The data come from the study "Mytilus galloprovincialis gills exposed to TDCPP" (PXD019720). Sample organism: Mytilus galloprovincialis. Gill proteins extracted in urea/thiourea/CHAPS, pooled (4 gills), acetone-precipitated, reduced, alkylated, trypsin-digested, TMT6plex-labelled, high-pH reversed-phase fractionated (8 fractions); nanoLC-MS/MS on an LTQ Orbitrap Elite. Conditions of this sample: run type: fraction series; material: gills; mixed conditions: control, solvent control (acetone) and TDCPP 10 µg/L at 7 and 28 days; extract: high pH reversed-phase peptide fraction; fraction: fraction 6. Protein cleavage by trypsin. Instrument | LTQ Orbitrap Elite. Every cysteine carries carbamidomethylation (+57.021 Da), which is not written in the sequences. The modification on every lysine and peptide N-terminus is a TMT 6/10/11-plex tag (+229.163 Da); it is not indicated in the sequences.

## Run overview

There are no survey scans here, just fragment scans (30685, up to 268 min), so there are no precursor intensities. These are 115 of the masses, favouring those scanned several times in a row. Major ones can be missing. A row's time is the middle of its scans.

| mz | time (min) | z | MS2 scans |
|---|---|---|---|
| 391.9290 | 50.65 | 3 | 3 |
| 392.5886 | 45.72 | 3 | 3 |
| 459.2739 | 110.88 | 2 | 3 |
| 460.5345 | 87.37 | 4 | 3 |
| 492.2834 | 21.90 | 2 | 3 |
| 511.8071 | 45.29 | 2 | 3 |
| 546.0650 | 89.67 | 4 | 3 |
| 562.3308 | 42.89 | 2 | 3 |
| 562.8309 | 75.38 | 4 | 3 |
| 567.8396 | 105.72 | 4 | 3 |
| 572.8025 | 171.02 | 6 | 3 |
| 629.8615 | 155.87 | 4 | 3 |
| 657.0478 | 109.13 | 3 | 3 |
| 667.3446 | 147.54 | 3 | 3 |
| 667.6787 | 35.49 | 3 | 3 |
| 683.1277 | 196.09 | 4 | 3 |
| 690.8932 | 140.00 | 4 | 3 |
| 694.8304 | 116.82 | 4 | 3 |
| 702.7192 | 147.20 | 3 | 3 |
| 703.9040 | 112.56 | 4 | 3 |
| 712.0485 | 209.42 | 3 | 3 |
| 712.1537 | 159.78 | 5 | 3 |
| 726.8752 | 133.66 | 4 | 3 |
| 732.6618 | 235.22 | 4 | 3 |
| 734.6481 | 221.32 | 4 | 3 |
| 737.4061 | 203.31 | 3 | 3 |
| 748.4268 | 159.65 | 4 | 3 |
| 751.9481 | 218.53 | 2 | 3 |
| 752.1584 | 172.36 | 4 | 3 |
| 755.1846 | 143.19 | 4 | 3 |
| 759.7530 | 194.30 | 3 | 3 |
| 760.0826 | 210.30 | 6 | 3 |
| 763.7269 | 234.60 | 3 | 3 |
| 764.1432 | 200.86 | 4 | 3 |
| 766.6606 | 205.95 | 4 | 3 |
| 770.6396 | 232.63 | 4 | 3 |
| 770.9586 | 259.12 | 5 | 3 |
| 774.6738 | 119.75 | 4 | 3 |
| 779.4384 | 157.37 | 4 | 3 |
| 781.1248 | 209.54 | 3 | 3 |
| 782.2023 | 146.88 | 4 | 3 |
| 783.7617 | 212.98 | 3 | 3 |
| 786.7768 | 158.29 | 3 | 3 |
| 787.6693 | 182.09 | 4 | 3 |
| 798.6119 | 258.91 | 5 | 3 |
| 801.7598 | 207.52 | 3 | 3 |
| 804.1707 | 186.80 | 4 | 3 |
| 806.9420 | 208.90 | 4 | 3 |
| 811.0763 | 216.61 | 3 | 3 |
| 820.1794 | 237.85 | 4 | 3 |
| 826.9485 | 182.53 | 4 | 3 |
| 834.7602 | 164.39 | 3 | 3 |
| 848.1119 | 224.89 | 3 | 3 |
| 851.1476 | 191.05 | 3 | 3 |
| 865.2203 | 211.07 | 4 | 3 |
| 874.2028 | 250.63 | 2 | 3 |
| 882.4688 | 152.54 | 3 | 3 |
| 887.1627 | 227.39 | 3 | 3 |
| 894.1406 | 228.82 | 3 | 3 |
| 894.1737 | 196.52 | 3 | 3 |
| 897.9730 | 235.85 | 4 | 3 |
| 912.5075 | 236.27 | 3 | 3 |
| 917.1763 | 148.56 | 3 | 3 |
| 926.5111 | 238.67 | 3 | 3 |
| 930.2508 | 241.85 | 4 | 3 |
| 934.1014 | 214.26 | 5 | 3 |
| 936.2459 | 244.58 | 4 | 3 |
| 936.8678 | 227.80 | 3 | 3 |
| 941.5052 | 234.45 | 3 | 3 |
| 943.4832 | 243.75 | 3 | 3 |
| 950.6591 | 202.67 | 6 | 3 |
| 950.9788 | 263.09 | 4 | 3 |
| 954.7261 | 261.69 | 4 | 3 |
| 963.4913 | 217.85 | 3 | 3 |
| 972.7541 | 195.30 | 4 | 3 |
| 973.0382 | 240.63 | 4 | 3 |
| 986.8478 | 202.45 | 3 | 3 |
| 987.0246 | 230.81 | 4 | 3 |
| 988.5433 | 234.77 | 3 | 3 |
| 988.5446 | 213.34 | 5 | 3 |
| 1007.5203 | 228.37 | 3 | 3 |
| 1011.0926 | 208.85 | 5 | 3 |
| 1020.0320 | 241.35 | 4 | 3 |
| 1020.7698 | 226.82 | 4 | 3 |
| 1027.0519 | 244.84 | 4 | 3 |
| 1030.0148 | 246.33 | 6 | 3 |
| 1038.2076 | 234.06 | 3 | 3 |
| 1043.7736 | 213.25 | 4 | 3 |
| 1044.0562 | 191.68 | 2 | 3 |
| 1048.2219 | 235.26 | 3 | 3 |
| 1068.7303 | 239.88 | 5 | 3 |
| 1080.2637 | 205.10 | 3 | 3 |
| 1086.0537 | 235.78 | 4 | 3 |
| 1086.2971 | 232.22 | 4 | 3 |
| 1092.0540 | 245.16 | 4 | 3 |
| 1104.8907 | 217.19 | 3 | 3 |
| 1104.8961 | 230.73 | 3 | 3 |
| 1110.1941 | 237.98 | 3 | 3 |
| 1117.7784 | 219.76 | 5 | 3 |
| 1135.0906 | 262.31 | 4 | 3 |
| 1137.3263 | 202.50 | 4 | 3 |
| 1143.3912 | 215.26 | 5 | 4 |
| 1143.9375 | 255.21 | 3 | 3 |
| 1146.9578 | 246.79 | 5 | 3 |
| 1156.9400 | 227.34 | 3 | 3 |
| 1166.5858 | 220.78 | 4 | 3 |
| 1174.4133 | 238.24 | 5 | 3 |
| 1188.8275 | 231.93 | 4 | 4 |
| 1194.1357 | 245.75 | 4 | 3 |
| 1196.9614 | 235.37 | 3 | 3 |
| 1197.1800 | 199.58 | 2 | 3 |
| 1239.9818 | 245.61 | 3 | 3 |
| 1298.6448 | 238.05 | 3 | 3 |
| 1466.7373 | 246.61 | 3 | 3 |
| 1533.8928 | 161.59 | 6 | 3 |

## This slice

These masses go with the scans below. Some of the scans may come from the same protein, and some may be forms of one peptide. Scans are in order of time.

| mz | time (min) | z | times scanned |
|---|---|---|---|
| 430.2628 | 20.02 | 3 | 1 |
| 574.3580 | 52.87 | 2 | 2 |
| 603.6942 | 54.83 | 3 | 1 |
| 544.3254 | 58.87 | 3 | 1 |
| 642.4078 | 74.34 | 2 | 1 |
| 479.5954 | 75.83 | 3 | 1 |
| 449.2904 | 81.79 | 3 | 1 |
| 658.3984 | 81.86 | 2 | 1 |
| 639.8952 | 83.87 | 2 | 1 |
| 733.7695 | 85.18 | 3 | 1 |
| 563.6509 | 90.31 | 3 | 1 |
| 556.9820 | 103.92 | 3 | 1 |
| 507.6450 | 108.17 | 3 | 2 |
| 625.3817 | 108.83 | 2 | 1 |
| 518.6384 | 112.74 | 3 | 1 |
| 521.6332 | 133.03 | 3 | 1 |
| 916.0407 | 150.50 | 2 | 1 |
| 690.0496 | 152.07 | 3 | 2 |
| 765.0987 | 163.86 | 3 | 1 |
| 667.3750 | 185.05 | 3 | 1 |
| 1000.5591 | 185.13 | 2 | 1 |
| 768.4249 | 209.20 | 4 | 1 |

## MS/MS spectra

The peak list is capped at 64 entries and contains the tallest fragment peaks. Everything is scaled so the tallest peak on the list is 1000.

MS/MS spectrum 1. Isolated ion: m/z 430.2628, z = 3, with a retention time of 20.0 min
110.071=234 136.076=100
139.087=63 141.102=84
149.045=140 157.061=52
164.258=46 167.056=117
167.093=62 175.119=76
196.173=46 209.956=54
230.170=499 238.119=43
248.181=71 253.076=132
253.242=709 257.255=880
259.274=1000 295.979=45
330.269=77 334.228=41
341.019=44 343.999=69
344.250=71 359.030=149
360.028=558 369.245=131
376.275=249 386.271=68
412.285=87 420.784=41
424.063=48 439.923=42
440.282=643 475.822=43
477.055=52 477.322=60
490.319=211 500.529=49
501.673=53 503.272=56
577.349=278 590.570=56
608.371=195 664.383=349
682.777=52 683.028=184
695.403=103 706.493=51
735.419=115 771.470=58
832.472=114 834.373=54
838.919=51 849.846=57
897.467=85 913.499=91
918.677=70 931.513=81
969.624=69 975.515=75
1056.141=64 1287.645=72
Proposed sequence: RAPASSNK
Assignment confidence: 0.99
Source protein: PERQ amino acid-rich with GYF domain-containing protein (MGAL_10B014791, A0A8B6E2A2)
Assigned peaks:
  230.170 whole tag
  376.275 y1+
  386.271 b1+
  440.282 b2-NH3+
  490.319 y2+
  577.349 y3+
  608.371 b4-NH3+
  664.383 y4+
  695.403 b5-NH3+
  735.419 y5+
  832.472 y6+
  913.499 b7+

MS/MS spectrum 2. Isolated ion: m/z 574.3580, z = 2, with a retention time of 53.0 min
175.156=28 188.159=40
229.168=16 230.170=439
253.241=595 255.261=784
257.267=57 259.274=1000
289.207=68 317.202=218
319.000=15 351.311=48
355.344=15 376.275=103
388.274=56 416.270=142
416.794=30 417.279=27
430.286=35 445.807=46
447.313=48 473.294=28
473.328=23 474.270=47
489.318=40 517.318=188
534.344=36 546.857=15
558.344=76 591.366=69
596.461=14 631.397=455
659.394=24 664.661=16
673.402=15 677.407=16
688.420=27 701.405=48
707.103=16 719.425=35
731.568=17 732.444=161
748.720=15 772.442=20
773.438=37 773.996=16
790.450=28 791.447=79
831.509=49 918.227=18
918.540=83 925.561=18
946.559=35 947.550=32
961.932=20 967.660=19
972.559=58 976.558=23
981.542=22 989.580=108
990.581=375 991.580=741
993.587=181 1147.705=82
Proposed sequence: SVTPSAK
Assignment confidence: 0.90
Source protein: Antigen KI-67 (MGAL_10B066930, A0A8B6CXX8)
Assigned peaks:
  230.170 whole tag
  289.207 a1+
  317.202 b1+
  376.275 y1+
  388.274 a2+
  416.270 b2+
  430.286 y2-NH3+
  447.313 y2+
  489.318 a3+
  517.318 b3+
  534.344 y3+
  631.397 y4+
  701.405 b5+
  732.444 y5+
  772.442 b6+
  831.509 y6+
  1147.705 p+

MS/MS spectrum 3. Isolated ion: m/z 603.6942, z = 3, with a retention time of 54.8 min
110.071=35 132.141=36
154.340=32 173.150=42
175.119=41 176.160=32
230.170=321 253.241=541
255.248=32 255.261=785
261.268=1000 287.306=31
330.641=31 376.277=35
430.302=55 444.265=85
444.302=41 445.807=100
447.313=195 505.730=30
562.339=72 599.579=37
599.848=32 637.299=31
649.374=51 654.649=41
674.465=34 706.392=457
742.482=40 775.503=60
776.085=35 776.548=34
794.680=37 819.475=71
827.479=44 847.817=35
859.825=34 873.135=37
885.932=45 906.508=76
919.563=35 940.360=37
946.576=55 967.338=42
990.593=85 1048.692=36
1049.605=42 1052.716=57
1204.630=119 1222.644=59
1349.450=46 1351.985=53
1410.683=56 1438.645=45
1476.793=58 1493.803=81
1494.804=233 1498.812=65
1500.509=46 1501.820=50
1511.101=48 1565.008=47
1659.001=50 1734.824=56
Proposed sequence: KSTQSIGSDAK
Assignment confidence: 0.99
Source protein: Antigen KI-67 (MGAL_10B066930, A0A8B6CXX8)
Assigned peaks:
  230.170 whole tag
  376.277 y1+
  447.313 y2+
  562.339 y3+
  649.374 y4+
  674.465 b2+
  706.392 y5+
  775.503 b3+
  819.475 y6+
  906.508 y7+
  990.593 b5+
  1204.630 y10-H2O+
  1222.644 y10+

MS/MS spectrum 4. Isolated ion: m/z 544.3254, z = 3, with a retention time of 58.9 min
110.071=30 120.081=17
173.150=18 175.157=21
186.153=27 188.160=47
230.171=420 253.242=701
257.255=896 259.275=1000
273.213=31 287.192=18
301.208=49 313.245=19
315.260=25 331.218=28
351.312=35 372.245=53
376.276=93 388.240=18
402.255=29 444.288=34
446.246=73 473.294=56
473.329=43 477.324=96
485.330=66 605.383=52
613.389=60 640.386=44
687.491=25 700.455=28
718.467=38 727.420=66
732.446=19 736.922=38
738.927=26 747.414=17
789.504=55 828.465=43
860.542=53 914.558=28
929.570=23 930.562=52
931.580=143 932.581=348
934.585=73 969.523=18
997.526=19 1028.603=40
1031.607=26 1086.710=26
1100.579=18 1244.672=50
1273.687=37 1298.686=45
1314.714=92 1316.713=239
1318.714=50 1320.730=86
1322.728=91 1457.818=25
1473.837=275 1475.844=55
Proposed sequence: TDKTSYTK
Assignment confidence: 0.90
Source protein: Enolase-phosphatase E1 (MGAL_10B007810, A0A8B6D901)
Assigned peaks:
  230.171 whole tag
  331.218 b1+
  376.276 y1+
  402.255 b3++
  446.246 b2+
  477.324 y2+
  640.386 y3+
  727.420 y4+
  828.465 y5+

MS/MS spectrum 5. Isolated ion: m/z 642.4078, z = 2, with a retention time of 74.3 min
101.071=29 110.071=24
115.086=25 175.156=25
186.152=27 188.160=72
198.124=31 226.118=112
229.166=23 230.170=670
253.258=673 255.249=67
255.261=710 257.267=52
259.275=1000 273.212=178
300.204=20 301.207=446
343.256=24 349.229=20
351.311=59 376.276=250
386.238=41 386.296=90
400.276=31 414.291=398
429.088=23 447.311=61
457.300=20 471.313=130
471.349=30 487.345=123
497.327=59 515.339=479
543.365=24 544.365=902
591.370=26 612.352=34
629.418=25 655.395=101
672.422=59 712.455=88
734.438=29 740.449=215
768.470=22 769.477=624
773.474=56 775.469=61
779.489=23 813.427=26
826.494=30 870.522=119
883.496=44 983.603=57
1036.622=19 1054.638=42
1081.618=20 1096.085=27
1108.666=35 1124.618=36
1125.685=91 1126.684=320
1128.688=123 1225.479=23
Proposed sequence: ALTPQPAK
Assignment confidence: 0.99
Source protein: Antigen KI-67 (MGAL_10B066930, A0A8B6CXX8)
Assigned peaks:
  101.071 immonium Q
  198.124 PQ-CO internal
  226.118 PQ internal
  230.170 whole tag
  273.212 a1+
  301.207 b1+
  376.276 y1+
  386.296 a2+
  414.291 b2+
  447.311 y2+
  487.345 a3+
  497.327 b3-H2O+
  515.339 b3+
  544.365 y3+
  655.395 y4-NH3+
  672.422 y4+
  712.455 a5+
  740.449 b5+
  769.477 y5+
  870.522 y6+
  983.603 y7+

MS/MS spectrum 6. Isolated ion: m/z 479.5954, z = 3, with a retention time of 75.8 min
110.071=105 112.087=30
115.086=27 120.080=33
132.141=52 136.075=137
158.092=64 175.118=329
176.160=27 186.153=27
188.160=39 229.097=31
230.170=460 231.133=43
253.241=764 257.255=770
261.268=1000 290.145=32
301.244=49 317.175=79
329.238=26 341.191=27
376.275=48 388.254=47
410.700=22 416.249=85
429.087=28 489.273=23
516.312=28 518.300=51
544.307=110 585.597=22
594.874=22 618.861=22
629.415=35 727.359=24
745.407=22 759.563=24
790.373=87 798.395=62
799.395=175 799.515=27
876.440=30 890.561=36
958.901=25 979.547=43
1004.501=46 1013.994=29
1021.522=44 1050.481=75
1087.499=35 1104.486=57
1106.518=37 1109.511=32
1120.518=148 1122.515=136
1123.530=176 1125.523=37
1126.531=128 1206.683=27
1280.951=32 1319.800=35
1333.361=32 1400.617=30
Proposed sequence: WQMDKDR
Assignment confidence: 0.90
Source protein: Enolase-phosphatase E1 (MGAL_10B007810, A0A8B6D901)
Assigned peaks:
  112.087 immonium R-NH3
  158.092 y1-NH3+
  175.118 y1+
  230.170 whole tag
  290.145 y2+
  388.254 a1+
  416.249 b1+
  516.312 a2+
  544.307 b2+
  745.407 y4-NH3+
  790.373 b4+
  876.440 y5-NH3+
  1004.501 y6-NH3+
  1021.522 y6+

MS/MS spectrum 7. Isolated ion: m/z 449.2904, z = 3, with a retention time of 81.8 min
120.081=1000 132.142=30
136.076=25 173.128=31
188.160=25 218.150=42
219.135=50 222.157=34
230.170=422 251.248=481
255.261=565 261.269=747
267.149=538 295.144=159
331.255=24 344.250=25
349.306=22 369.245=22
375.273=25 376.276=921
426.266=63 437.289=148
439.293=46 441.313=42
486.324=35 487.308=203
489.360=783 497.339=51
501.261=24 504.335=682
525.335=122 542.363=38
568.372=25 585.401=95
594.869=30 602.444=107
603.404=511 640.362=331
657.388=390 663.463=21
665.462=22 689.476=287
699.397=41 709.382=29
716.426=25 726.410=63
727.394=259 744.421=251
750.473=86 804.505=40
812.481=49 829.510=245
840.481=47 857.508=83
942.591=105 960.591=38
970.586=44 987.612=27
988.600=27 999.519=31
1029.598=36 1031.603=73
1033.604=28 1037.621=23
Proposed sequence: RGVDSILK
Assignment confidence: 0.99
Source protein: Regulator of chromosome condensation (MGAL_10B016071, A0A8B6D7C8)
Assigned peaks:
  230.170 whole tag
  376.276 y1+
  426.266 b2-NH3+
  489.360 y2+
  525.335 b3-NH3+
  542.363 b3+
  602.444 y3+
  640.362 b4-NH3+
  657.388 b4+
  689.476 y4+
  716.426 a5+
  726.410 b5-H2O+
  727.394 b5-NH3+
  744.421 b5+
  804.505 y5+
  829.510 a6+
  840.481 b6-NH3+
  857.508 b6+
  942.591 y7-H2O+
  960.591 y7+
  970.586 b7+

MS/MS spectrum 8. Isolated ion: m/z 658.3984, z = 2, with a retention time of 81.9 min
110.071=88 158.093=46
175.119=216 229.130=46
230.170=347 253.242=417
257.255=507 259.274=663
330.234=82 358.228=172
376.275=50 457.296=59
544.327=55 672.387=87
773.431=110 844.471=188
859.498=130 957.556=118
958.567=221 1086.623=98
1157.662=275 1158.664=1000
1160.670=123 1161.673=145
Proposed sequence: QVSQTAILAR
Assignment confidence: 0.99
Source protein: Phosphoribosylaminoimidazole carboxylase / phosphoribosylaminoimidazole-succinocarboxamide synthase (MGAL_10B064041, A0A8B6DDU4)
Assigned peaks:
  158.093 y1-NH3+
  175.119 y1+
  229.130 y2-NH3+
  230.170 whole tag
  330.234 a1+
  358.228 b1+
  457.296 b2+
  544.327 b3+
  672.387 b4+
  773.431 b5+
  844.471 b6+
  859.498 y8+
  957.556 b7+
  958.567 y9+

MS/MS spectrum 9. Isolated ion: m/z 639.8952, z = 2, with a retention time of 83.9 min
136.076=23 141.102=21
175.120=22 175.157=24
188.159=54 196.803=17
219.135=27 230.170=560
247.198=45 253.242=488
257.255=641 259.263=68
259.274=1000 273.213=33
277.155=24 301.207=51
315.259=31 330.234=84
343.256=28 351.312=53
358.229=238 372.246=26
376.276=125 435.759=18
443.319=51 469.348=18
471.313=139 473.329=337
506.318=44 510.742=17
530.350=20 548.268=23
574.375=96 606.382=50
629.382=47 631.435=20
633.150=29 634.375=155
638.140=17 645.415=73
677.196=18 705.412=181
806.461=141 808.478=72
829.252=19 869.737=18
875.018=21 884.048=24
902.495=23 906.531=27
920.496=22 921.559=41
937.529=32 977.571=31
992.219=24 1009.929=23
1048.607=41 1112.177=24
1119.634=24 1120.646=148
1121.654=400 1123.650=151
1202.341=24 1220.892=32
Proposed sequence: QLYATPK
Assignment confidence: 0.99
Source protein: Antigen KI-67 (MGAL_10B066930, A0A8B6CXX8)
Assigned peaks:
  136.076 immonium Y
  230.170 whole tag
  330.234 a1+
  358.229 b1+
  376.276 y1+
  443.319 a2+
  471.313 b2+
  473.329 y2+
  574.375 y3+
  606.382 a3+
  634.375 b3+
  645.415 y4+
  705.412 b4+
  806.461 b5+
  808.478 y5+
  921.559 y6+

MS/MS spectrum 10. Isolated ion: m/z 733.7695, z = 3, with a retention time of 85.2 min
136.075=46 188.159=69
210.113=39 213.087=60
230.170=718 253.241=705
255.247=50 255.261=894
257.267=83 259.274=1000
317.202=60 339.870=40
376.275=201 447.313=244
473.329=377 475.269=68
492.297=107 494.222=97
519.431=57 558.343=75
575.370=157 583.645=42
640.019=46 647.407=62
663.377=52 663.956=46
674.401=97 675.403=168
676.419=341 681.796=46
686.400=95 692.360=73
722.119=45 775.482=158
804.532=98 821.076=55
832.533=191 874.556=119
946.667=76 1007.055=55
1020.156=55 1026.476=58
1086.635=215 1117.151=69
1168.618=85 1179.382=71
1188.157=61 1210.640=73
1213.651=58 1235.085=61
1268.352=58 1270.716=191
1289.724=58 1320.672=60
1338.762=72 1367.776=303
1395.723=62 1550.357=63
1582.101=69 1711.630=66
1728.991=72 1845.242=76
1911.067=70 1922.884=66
Proposed sequence: SSAKPPSPDVVTQAK
Assignment confidence: 0.99
Source protein: Antigen KI-67 (MGAL_10B066930, A0A8B6CXX8)
Assigned peaks:
  230.170 whole tag
  317.202 b1+
  376.275 y1+
  447.313 y2+
  475.269 b3+
  494.222 PPSPD internal
  558.343 y3-NH3+
  575.370 y3+
  663.377 b9++
  676.419 y4+
  775.482 y5+
  804.532 a4+
  832.533 b4+
  874.556 y6+
  1086.635 y8+
  1270.716 y10+
  1367.776 y11+

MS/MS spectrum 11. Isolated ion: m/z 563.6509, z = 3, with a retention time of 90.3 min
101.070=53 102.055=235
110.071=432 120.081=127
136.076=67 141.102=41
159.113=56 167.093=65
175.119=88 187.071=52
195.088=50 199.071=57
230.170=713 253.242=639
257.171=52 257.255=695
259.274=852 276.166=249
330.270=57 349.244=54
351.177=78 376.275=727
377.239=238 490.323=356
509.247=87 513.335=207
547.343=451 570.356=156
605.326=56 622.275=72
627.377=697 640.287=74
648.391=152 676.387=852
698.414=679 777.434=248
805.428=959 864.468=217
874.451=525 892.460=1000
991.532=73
Proposed sequence: FIGEESVAGGHK
Assignment confidence: 0.99
Source protein: Inositol-1-monophosphatase (MGAL_10B085758, A0A8B6HF76)
Assigned peaks:
  102.055 immonium E
  110.071 immonium H
  120.081 immonium F
  167.093 GH-CO internal
  187.071 GE internal
  195.088 GH internal
  230.170 whole tag
  257.171 y2++
  349.244 a1+
  376.275 y1+
  377.239 b1+
  490.323 b2+
  513.335 y2+
  547.343 b3+
  570.356 y3+
  627.377 y4+
  648.391 a4+
  676.387 b4+
  698.414 y5+
  777.434 a5+
  805.428 b5+
  864.468 a6+
  874.451 b6-H2O+
  892.460 b6+
  991.532 b7+

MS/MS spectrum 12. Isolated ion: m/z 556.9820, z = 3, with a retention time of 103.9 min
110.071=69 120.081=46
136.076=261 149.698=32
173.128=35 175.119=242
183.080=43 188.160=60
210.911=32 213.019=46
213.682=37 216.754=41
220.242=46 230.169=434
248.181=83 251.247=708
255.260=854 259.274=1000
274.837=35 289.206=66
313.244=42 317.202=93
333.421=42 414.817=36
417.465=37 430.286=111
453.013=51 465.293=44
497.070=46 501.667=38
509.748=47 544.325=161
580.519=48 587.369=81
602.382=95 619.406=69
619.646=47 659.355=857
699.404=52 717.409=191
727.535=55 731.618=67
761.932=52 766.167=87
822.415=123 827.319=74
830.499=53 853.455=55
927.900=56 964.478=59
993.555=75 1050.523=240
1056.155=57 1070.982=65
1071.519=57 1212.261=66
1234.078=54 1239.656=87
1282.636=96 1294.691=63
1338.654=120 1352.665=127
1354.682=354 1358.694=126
Proposed sequence: SLNDYLDSKR
Assignment confidence: 0.99
Source protein: Dynein heavy chain, axonemal (MGAL_10B085379, A0A8B6GIW3)
Assigned peaks:
  136.076 immonium Y
  175.119 y1+
  230.169 whole tag
  289.206 a1+
  317.202 b1+
  430.286 b2+
  544.325 b3+
  602.382 y3-NH3+
  619.406 y3+
  659.355 b4+
  717.409 y4-NH3+
  822.415 b5+
  830.499 y5-NH3+
  993.555 y6-NH3+
  1050.523 b7+
  1239.656 y8+

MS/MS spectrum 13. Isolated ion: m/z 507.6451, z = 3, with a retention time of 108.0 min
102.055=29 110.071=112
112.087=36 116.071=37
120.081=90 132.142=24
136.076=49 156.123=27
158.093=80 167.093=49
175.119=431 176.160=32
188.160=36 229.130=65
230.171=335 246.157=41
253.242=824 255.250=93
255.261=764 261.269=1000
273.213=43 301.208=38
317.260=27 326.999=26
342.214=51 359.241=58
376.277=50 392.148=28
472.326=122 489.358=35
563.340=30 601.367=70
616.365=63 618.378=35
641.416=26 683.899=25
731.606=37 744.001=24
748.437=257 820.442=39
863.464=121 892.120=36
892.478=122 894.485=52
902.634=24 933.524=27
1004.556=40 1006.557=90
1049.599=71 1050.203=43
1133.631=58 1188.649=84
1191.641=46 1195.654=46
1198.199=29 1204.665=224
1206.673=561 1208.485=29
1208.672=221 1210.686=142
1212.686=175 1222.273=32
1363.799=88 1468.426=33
Proposed sequence: AKDFEILAR
Assignment confidence: 0.99
Source protein: Dynein heavy chain, axonemal (MGAL_10B085379, A0A8B6GIW3)
Assigned peaks:
  102.055 immonium E
  112.087 immonium R-NH3
  120.081 immonium F
  158.093 y1-NH3+
  175.119 y1+
  229.130 y2-NH3+
  230.171 whole tag
  246.157 y2+
  273.213 a1+
  301.208 b1+
  342.214 y3-NH3+
  359.241 y3+
  392.148 DFE internal
  472.326 y4+
  601.367 y5+
  748.437 y6+
  863.464 y7+
  1049.599 b5+

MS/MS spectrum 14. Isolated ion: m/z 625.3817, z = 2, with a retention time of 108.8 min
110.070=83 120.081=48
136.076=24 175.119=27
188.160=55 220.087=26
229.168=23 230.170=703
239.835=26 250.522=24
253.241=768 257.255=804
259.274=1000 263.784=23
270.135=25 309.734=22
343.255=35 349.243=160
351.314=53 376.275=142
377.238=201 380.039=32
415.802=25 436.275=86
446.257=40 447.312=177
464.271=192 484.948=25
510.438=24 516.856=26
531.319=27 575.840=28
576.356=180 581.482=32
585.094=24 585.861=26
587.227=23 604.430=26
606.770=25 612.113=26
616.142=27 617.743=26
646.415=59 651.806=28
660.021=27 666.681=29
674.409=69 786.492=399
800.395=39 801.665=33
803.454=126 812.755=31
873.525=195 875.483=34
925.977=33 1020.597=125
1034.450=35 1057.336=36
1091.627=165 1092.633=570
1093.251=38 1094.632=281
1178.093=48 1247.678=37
Proposed sequence: FSPIEAK
Assignment confidence: 0.95
Source protein: MSP domain-containing protein (MGAL_10B081579, A0A8B6GKV7)
Assigned peaks:
  120.081 immonium F
  230.170 whole tag
  349.243 a1+
  376.275 y1+
  377.238 b1+
  436.275 a2+
  446.257 b2-H2O+
  447.312 y2+
  464.271 b2+
  576.356 y3+
  646.415 a4+
  674.409 b4+
  786.492 y5+
  803.454 b5+
  873.525 y6+

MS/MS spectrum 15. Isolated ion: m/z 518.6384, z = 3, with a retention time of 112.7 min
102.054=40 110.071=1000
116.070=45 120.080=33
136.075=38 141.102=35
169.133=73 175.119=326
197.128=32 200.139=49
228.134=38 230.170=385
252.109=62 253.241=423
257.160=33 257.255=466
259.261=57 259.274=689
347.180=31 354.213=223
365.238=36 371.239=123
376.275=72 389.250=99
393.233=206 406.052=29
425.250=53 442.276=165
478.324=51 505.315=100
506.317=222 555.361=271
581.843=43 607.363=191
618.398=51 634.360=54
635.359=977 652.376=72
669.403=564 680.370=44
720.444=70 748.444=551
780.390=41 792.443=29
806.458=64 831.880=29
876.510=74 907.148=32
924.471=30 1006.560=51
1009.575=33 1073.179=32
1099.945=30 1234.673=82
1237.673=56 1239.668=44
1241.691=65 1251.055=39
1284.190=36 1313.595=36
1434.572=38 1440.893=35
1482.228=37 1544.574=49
Proposed sequence: YIELHNLAPVR
Assignment confidence: 0.99
Source protein: MSP domain-containing protein (MGAL_10B081579, A0A8B6GKV7)
Assigned peaks:
  102.054 immonium E
  110.071 immonium H
  136.075 immonium Y
  169.133 PV-CO internal
  175.119 y1+
  197.128 PV internal
  200.139 NL-CO internal
  228.134 NL internal
  230.170 whole tag
  252.109 HN internal
  257.160 y2-NH3+
  354.213 y3-NH3+
  365.238 a1+
  371.239 y3+
  393.233 b1+
  425.250 y4-NH3+
  442.276 y4+
  478.324 a2+
  506.317 b2+
  555.361 y5+
  607.363 a3+
  635.359 b3+
  652.376 y6-NH3+
  669.403 y6+
  720.444 a4+
  748.444 b4+
  806.458 y7+

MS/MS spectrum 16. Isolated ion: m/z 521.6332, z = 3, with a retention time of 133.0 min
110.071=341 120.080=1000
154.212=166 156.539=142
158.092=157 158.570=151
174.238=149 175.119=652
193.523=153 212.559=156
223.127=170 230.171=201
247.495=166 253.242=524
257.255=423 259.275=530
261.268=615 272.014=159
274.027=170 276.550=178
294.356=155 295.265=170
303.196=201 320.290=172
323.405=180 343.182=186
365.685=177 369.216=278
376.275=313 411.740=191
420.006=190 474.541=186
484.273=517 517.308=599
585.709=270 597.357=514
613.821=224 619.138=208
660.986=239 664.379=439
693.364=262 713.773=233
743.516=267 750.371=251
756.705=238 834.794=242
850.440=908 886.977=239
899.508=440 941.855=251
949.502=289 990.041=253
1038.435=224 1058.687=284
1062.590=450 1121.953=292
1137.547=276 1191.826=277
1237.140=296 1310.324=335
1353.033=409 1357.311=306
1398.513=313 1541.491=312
Proposed sequence: RDIVGEFSAALR
Assignment confidence: 0.99
Source protein: alpha-L-fucosidase (MGAL_10B020614, A0A8B6BNN3)
Assigned peaks:
  120.080 immonium F
  158.092 y1-NH3+
  175.119 y1+
  230.171 whole tag
  484.273 b2-NH3+
  517.308 y5+
  597.357 b3-NH3+
  664.379 y6+
  850.440 y8+
  899.508 b6+
  949.502 y9+
  1062.590 y10+

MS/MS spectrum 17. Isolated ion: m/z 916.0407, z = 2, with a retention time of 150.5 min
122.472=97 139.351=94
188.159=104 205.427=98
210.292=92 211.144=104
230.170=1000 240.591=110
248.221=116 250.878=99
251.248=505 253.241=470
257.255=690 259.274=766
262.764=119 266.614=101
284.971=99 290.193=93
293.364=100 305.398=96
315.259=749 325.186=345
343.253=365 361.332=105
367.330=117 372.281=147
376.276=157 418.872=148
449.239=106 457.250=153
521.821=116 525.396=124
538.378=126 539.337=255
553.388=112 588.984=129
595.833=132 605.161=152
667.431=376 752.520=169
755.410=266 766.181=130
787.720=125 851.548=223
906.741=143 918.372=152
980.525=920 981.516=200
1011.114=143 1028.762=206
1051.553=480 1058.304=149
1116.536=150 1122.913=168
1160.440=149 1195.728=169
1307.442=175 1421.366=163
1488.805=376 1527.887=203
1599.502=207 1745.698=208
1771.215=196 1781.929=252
Proposed sequence: LPLNIAPQTDYK
Assignment confidence: 0.99
Source protein: Uncharacterized protein (MGAL_10B000006, A0A8B6E8L3)
Assigned peaks:
  230.170 whole tag
  315.259 a1+
  325.186 PLN internal
  343.253 b1+
  376.276 y1+
  525.396 a3+
  539.337 y2+
  553.388 b3+
  667.431 b4+
  755.410 y4+
  851.548 b6+
  980.525 y6+
  1051.553 y7+
  1488.805 y11+

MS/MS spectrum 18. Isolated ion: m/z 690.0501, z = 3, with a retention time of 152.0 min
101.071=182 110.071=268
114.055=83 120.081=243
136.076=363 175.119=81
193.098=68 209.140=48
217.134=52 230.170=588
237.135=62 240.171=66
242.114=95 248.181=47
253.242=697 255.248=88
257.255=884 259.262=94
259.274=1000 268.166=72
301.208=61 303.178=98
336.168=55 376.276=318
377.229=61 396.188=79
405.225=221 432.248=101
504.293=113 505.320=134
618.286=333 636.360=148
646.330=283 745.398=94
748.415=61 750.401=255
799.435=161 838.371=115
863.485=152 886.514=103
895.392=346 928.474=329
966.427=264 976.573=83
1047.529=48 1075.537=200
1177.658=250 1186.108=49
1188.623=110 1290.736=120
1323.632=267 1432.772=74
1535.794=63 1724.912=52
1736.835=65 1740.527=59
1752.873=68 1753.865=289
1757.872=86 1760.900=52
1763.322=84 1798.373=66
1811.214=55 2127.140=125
Proposed sequence: AMLRDEFLINMEK
Assignment confidence: 0.99
Source protein: Dynein heavy chain, axonemal (MGAL_10B085379, A0A8B6GIW3)
Assigned peaks:
  120.081 immonium F
  230.170 whole tag
  301.208 b1+
  376.276 y1+
  432.248 b2+
  505.320 y2+
  636.360 y3+
  750.401 y4+
  799.435 b5-NH3+
  863.485 y5+
  928.474 b6-NH3+
  976.573 y6+
  1075.537 b7-NH3+
  1188.623 b8-NH3+
  1432.772 b10+

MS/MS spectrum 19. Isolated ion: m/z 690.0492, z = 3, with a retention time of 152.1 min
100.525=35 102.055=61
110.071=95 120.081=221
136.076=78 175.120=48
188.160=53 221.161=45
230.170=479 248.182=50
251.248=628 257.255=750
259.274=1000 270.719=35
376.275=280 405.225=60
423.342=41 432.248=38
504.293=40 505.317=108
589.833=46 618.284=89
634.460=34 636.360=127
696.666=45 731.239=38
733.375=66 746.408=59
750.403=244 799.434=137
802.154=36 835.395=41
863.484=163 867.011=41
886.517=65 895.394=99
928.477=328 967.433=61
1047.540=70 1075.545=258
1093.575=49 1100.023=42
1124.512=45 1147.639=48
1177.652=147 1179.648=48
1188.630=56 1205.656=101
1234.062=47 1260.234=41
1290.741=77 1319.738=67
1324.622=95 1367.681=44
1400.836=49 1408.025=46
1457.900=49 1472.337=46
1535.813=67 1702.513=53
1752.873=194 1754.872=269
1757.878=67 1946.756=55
The same precursor as scan 18 and at about the same time. Shared peaks include that scan's b2+, y1+, y2+, y3+, y4+ and y5+.
Proposed sequence: AMLRDEFLINMEK
Assignment confidence: 0.99
Source protein: Dynein heavy chain, axonemal (MGAL_10B085379, A0A8B6GIW3)
Assigned peaks:
  102.055 immonium E
  120.081 immonium F
  230.170 whole tag
  376.275 y1+
  432.248 b2+
  505.317 y2+
  636.360 y3+
  733.375 y4-NH3+
  750.403 y4+
  799.434 b5-NH3+
  863.484 y5+
  928.477 b6-NH3+
  1075.545 b7-NH3+
  1177.652 a8+
  1188.630 b8-NH3+
  1205.656 b8+

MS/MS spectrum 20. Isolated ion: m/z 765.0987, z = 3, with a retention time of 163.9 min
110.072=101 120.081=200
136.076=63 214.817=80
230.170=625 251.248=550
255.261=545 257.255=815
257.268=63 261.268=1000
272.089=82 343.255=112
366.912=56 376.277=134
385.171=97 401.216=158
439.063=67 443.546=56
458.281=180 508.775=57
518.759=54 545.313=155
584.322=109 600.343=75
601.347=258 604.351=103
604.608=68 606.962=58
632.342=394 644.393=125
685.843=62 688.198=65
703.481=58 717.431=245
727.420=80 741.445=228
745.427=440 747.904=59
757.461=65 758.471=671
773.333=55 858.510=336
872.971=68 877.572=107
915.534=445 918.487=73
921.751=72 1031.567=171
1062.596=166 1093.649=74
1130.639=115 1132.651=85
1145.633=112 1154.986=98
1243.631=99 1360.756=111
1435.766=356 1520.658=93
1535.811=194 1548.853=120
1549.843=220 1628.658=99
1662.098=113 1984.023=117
Proposed sequence: LDSSILGFTVSADPERK
Assignment confidence: 0.99
Source protein: PERQ amino acid-rich with GYF domain-containing protein (MGAL_10B014791, A0A8B6E2A2)
Assigned peaks:
  120.081 immonium F
  230.170 whole tag
  343.255 b1+
  376.277 y1+
  458.281 b2+
  545.313 b3+
  604.351 a4+
  632.342 b4+
  644.393 y3-NH3+
  717.431 a5+
  727.420 b5-H2O+
  741.445 y4-NH3+
  745.427 b5+
  758.471 y4+
  858.510 b6+
  915.534 b7+
  1031.567 y7+
  1062.596 b8+
  1130.639 y8+
  1145.633 b9-H2O+
  1360.756 y10-H2O+
  1435.766 y11+
  1535.811 b13+
  1548.853 y12+
  1549.843 y12+ isotope

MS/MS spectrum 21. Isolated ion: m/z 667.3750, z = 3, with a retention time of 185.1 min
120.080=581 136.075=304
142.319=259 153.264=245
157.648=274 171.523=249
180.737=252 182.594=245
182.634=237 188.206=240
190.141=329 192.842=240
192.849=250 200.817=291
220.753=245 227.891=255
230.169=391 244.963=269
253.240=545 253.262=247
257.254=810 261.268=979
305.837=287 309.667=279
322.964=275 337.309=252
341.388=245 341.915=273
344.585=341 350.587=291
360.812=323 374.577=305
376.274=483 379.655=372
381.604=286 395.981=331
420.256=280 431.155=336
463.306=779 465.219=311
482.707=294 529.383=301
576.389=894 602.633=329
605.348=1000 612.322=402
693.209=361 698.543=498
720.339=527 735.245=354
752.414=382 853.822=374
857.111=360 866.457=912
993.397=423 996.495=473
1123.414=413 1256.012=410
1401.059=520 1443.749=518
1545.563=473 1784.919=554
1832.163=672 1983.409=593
Proposed sequence: LFDFNETQSIISK
Assignment confidence: 0.99
Source protein: Sulfhydryl light chain (MGAL_10B060942, A0A8B6HJD5)
Assigned peaks:
  120.080 immonium F
  230.169 whole tag
  376.274 y1+
  463.306 y2+
  576.389 y3+
  605.348 b3+
  752.414 b4+
  866.457 b5+

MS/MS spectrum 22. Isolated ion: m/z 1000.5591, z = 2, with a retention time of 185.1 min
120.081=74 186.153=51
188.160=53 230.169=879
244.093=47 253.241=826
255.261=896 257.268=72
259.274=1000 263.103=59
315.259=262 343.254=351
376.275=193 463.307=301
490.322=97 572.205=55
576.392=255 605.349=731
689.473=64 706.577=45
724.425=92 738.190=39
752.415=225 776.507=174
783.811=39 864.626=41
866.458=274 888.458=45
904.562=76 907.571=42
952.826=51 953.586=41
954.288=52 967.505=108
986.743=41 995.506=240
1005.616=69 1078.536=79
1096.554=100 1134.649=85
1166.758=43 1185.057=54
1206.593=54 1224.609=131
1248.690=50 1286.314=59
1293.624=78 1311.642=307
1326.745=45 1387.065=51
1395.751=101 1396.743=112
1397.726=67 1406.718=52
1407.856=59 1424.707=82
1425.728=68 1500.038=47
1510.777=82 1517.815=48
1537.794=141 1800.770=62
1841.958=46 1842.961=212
The same neutral mass as scan 21, at another charge and at about the same time. The peaks in common include that scan's b3+, b4+, b5+, y1+, y2+ and y3+.
Proposed sequence: LFDFNETQSIISK
Assignment confidence: 0.99
Source protein: Sulfhydryl light chain (MGAL_10B060942, A0A8B6HJD5)
Assigned peaks:
  120.081 immonium F
  230.169 whole tag
  244.093 NE internal
  263.103 FD internal
  315.259 a1+
  343.254 b1+
  376.275 y1+
  463.307 y2+
  490.322 b2+
  576.392 y3+
  605.349 b3+
  689.473 y4+
  724.425 a4+
  752.415 b4+
  776.507 y5+
  866.458 b5+
  904.562 y6+
  967.505 a6+
  995.506 b6+
  1005.616 y7+
  1078.536 b7-H2O+
  1096.554 b7+
  1134.649 y8+
  1206.593 b8-H2O+
  1224.609 b8+
  1248.690 y9+
  1293.624 b9-H2O+
  1311.642 b9+
  1395.751 y10+
  1396.743 y10+ isotope
  1406.718 b10-H2O+
  1424.707 b10+
  1510.777 y11+
  1537.794 b11+

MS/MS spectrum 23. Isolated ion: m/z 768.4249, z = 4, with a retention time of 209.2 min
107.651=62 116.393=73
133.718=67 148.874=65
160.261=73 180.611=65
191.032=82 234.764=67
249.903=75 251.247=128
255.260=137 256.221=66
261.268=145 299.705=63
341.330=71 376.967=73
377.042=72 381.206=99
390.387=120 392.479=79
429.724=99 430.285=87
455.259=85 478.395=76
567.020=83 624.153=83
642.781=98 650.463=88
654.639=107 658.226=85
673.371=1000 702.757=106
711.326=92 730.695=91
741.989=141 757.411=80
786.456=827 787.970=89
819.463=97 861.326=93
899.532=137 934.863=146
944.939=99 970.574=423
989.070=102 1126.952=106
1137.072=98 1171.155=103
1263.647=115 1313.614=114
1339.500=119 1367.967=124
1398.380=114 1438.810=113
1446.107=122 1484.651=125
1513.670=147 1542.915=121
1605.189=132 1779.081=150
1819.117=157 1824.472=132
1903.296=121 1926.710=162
Proposed sequence: no confident match

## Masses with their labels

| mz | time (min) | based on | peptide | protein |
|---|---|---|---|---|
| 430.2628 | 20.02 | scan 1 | RAPASSNK | PERQ amino acid-rich with GYF domain-containing protein (A0A8B6E2A2) |
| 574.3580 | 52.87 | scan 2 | SVTPSAK | Antigen KI-67 (A0A8B6CXX8) |
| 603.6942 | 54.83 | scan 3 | KSTQSIGSDAK | Antigen KI-67 (A0A8B6CXX8) |
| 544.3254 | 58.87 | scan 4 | TDKTSYTK | Enolase-phosphatase E1 (A0A8B6D901) |
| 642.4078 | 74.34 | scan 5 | ALTPQPAK | Antigen KI-67 (A0A8B6CXX8) |
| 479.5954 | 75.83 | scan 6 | WQMDKDR | Enolase-phosphatase E1 (A0A8B6D901) |
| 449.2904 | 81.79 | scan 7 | RGVDSILK | Regulator of chromosome condensation (A0A8B6D7C8) |
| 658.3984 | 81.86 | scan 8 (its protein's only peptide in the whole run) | QVSQTAILAR | Phosphoribosylaminoimidazole carboxylase / phosphoribosylaminoimidazole-succinocarboxamide synthase (A0A8B6DDU4) (rests on one peptide) |
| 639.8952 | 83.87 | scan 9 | QLYATPK | Antigen KI-67 (A0A8B6CXX8) |
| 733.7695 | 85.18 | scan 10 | SSAKPPSPDVVTQAK | Antigen KI-67 (A0A8B6CXX8) |
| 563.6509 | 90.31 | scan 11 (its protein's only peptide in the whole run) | FIGEESVAGGHK | Inositol-1-monophosphatase (A0A8B6HF76) (rests on one peptide) |
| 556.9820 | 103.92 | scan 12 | SLNDYLDSKR | Dynein heavy chain, axonemal (A0A8B6GIW3) |
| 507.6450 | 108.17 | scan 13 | AKDFEILAR | Dynein heavy chain, axonemal (A0A8B6GIW3) |
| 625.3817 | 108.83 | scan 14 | FSPIEAK | MSP domain-containing protein (A0A8B6GKV7) |
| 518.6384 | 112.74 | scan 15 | YIELHNLAPVR | MSP domain-containing protein (A0A8B6GKV7) |
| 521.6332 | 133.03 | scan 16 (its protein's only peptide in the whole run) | RDIVGEFSAALR | alpha-L-fucosidase (A0A8B6BNN3) (rests on one peptide) |
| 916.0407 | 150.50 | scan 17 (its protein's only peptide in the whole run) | LPLNIAPQTDYK | Uncharacterized protein (A0A8B6E8L3) (rests on one peptide) |
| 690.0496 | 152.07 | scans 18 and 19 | AMLRDEFLINMEK | Dynein heavy chain, axonemal (A0A8B6GIW3) |
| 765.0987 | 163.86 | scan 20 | LDSSILGFTVSADPERK | PERQ amino acid-rich with GYF domain-containing protein (A0A8B6E2A2) |
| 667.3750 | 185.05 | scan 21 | LFDFNETQSIISK | Sulfhydryl light chain (A0A8B6HJD5) |
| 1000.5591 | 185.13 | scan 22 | LFDFNETQSIISK | Sulfhydryl light chain (A0A8B6HJD5) |
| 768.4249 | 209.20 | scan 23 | not assigned | - |

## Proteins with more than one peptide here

- Scans 1 and 20: 2 peptides of PERQ amino acid-rich with GYF domain-containing protein (MGAL_10B014791, A0A8B6E2A2). These scans cover residues 1054-1061 and 1226-1242 of its 1252 residues.
- Scans 2, 3, 5, 9 and 10: 5 peptides of Antigen KI-67 (MGAL_10B066930, A0A8B6CXX8). These scans cover residues 166-173, 301-315, 404-410, 853-863 and 1330-1336 of its 1987 residues.
- Scans 4 and 6: 2 peptides of Enolase-phosphatase E1 (MGAL_10B007810, A0A8B6D901). These scans cover residues 105-111 and 194-201 of its 311 residues.
- Scans 12, 13, 18 and 19: 3 peptides of Dynein heavy chain, axonemal (MGAL_10B085379, A0A8B6GIW3). These scans cover residues 119-131, 789-797 and 1433-1442 of its 1549 residues.
- Scans 14 and 15: 2 peptides of MSP domain-containing protein (MGAL_10B081579, A0A8B6GKV7). These scans cover residues 272-282 and 1277-1283 of its 1410 residues.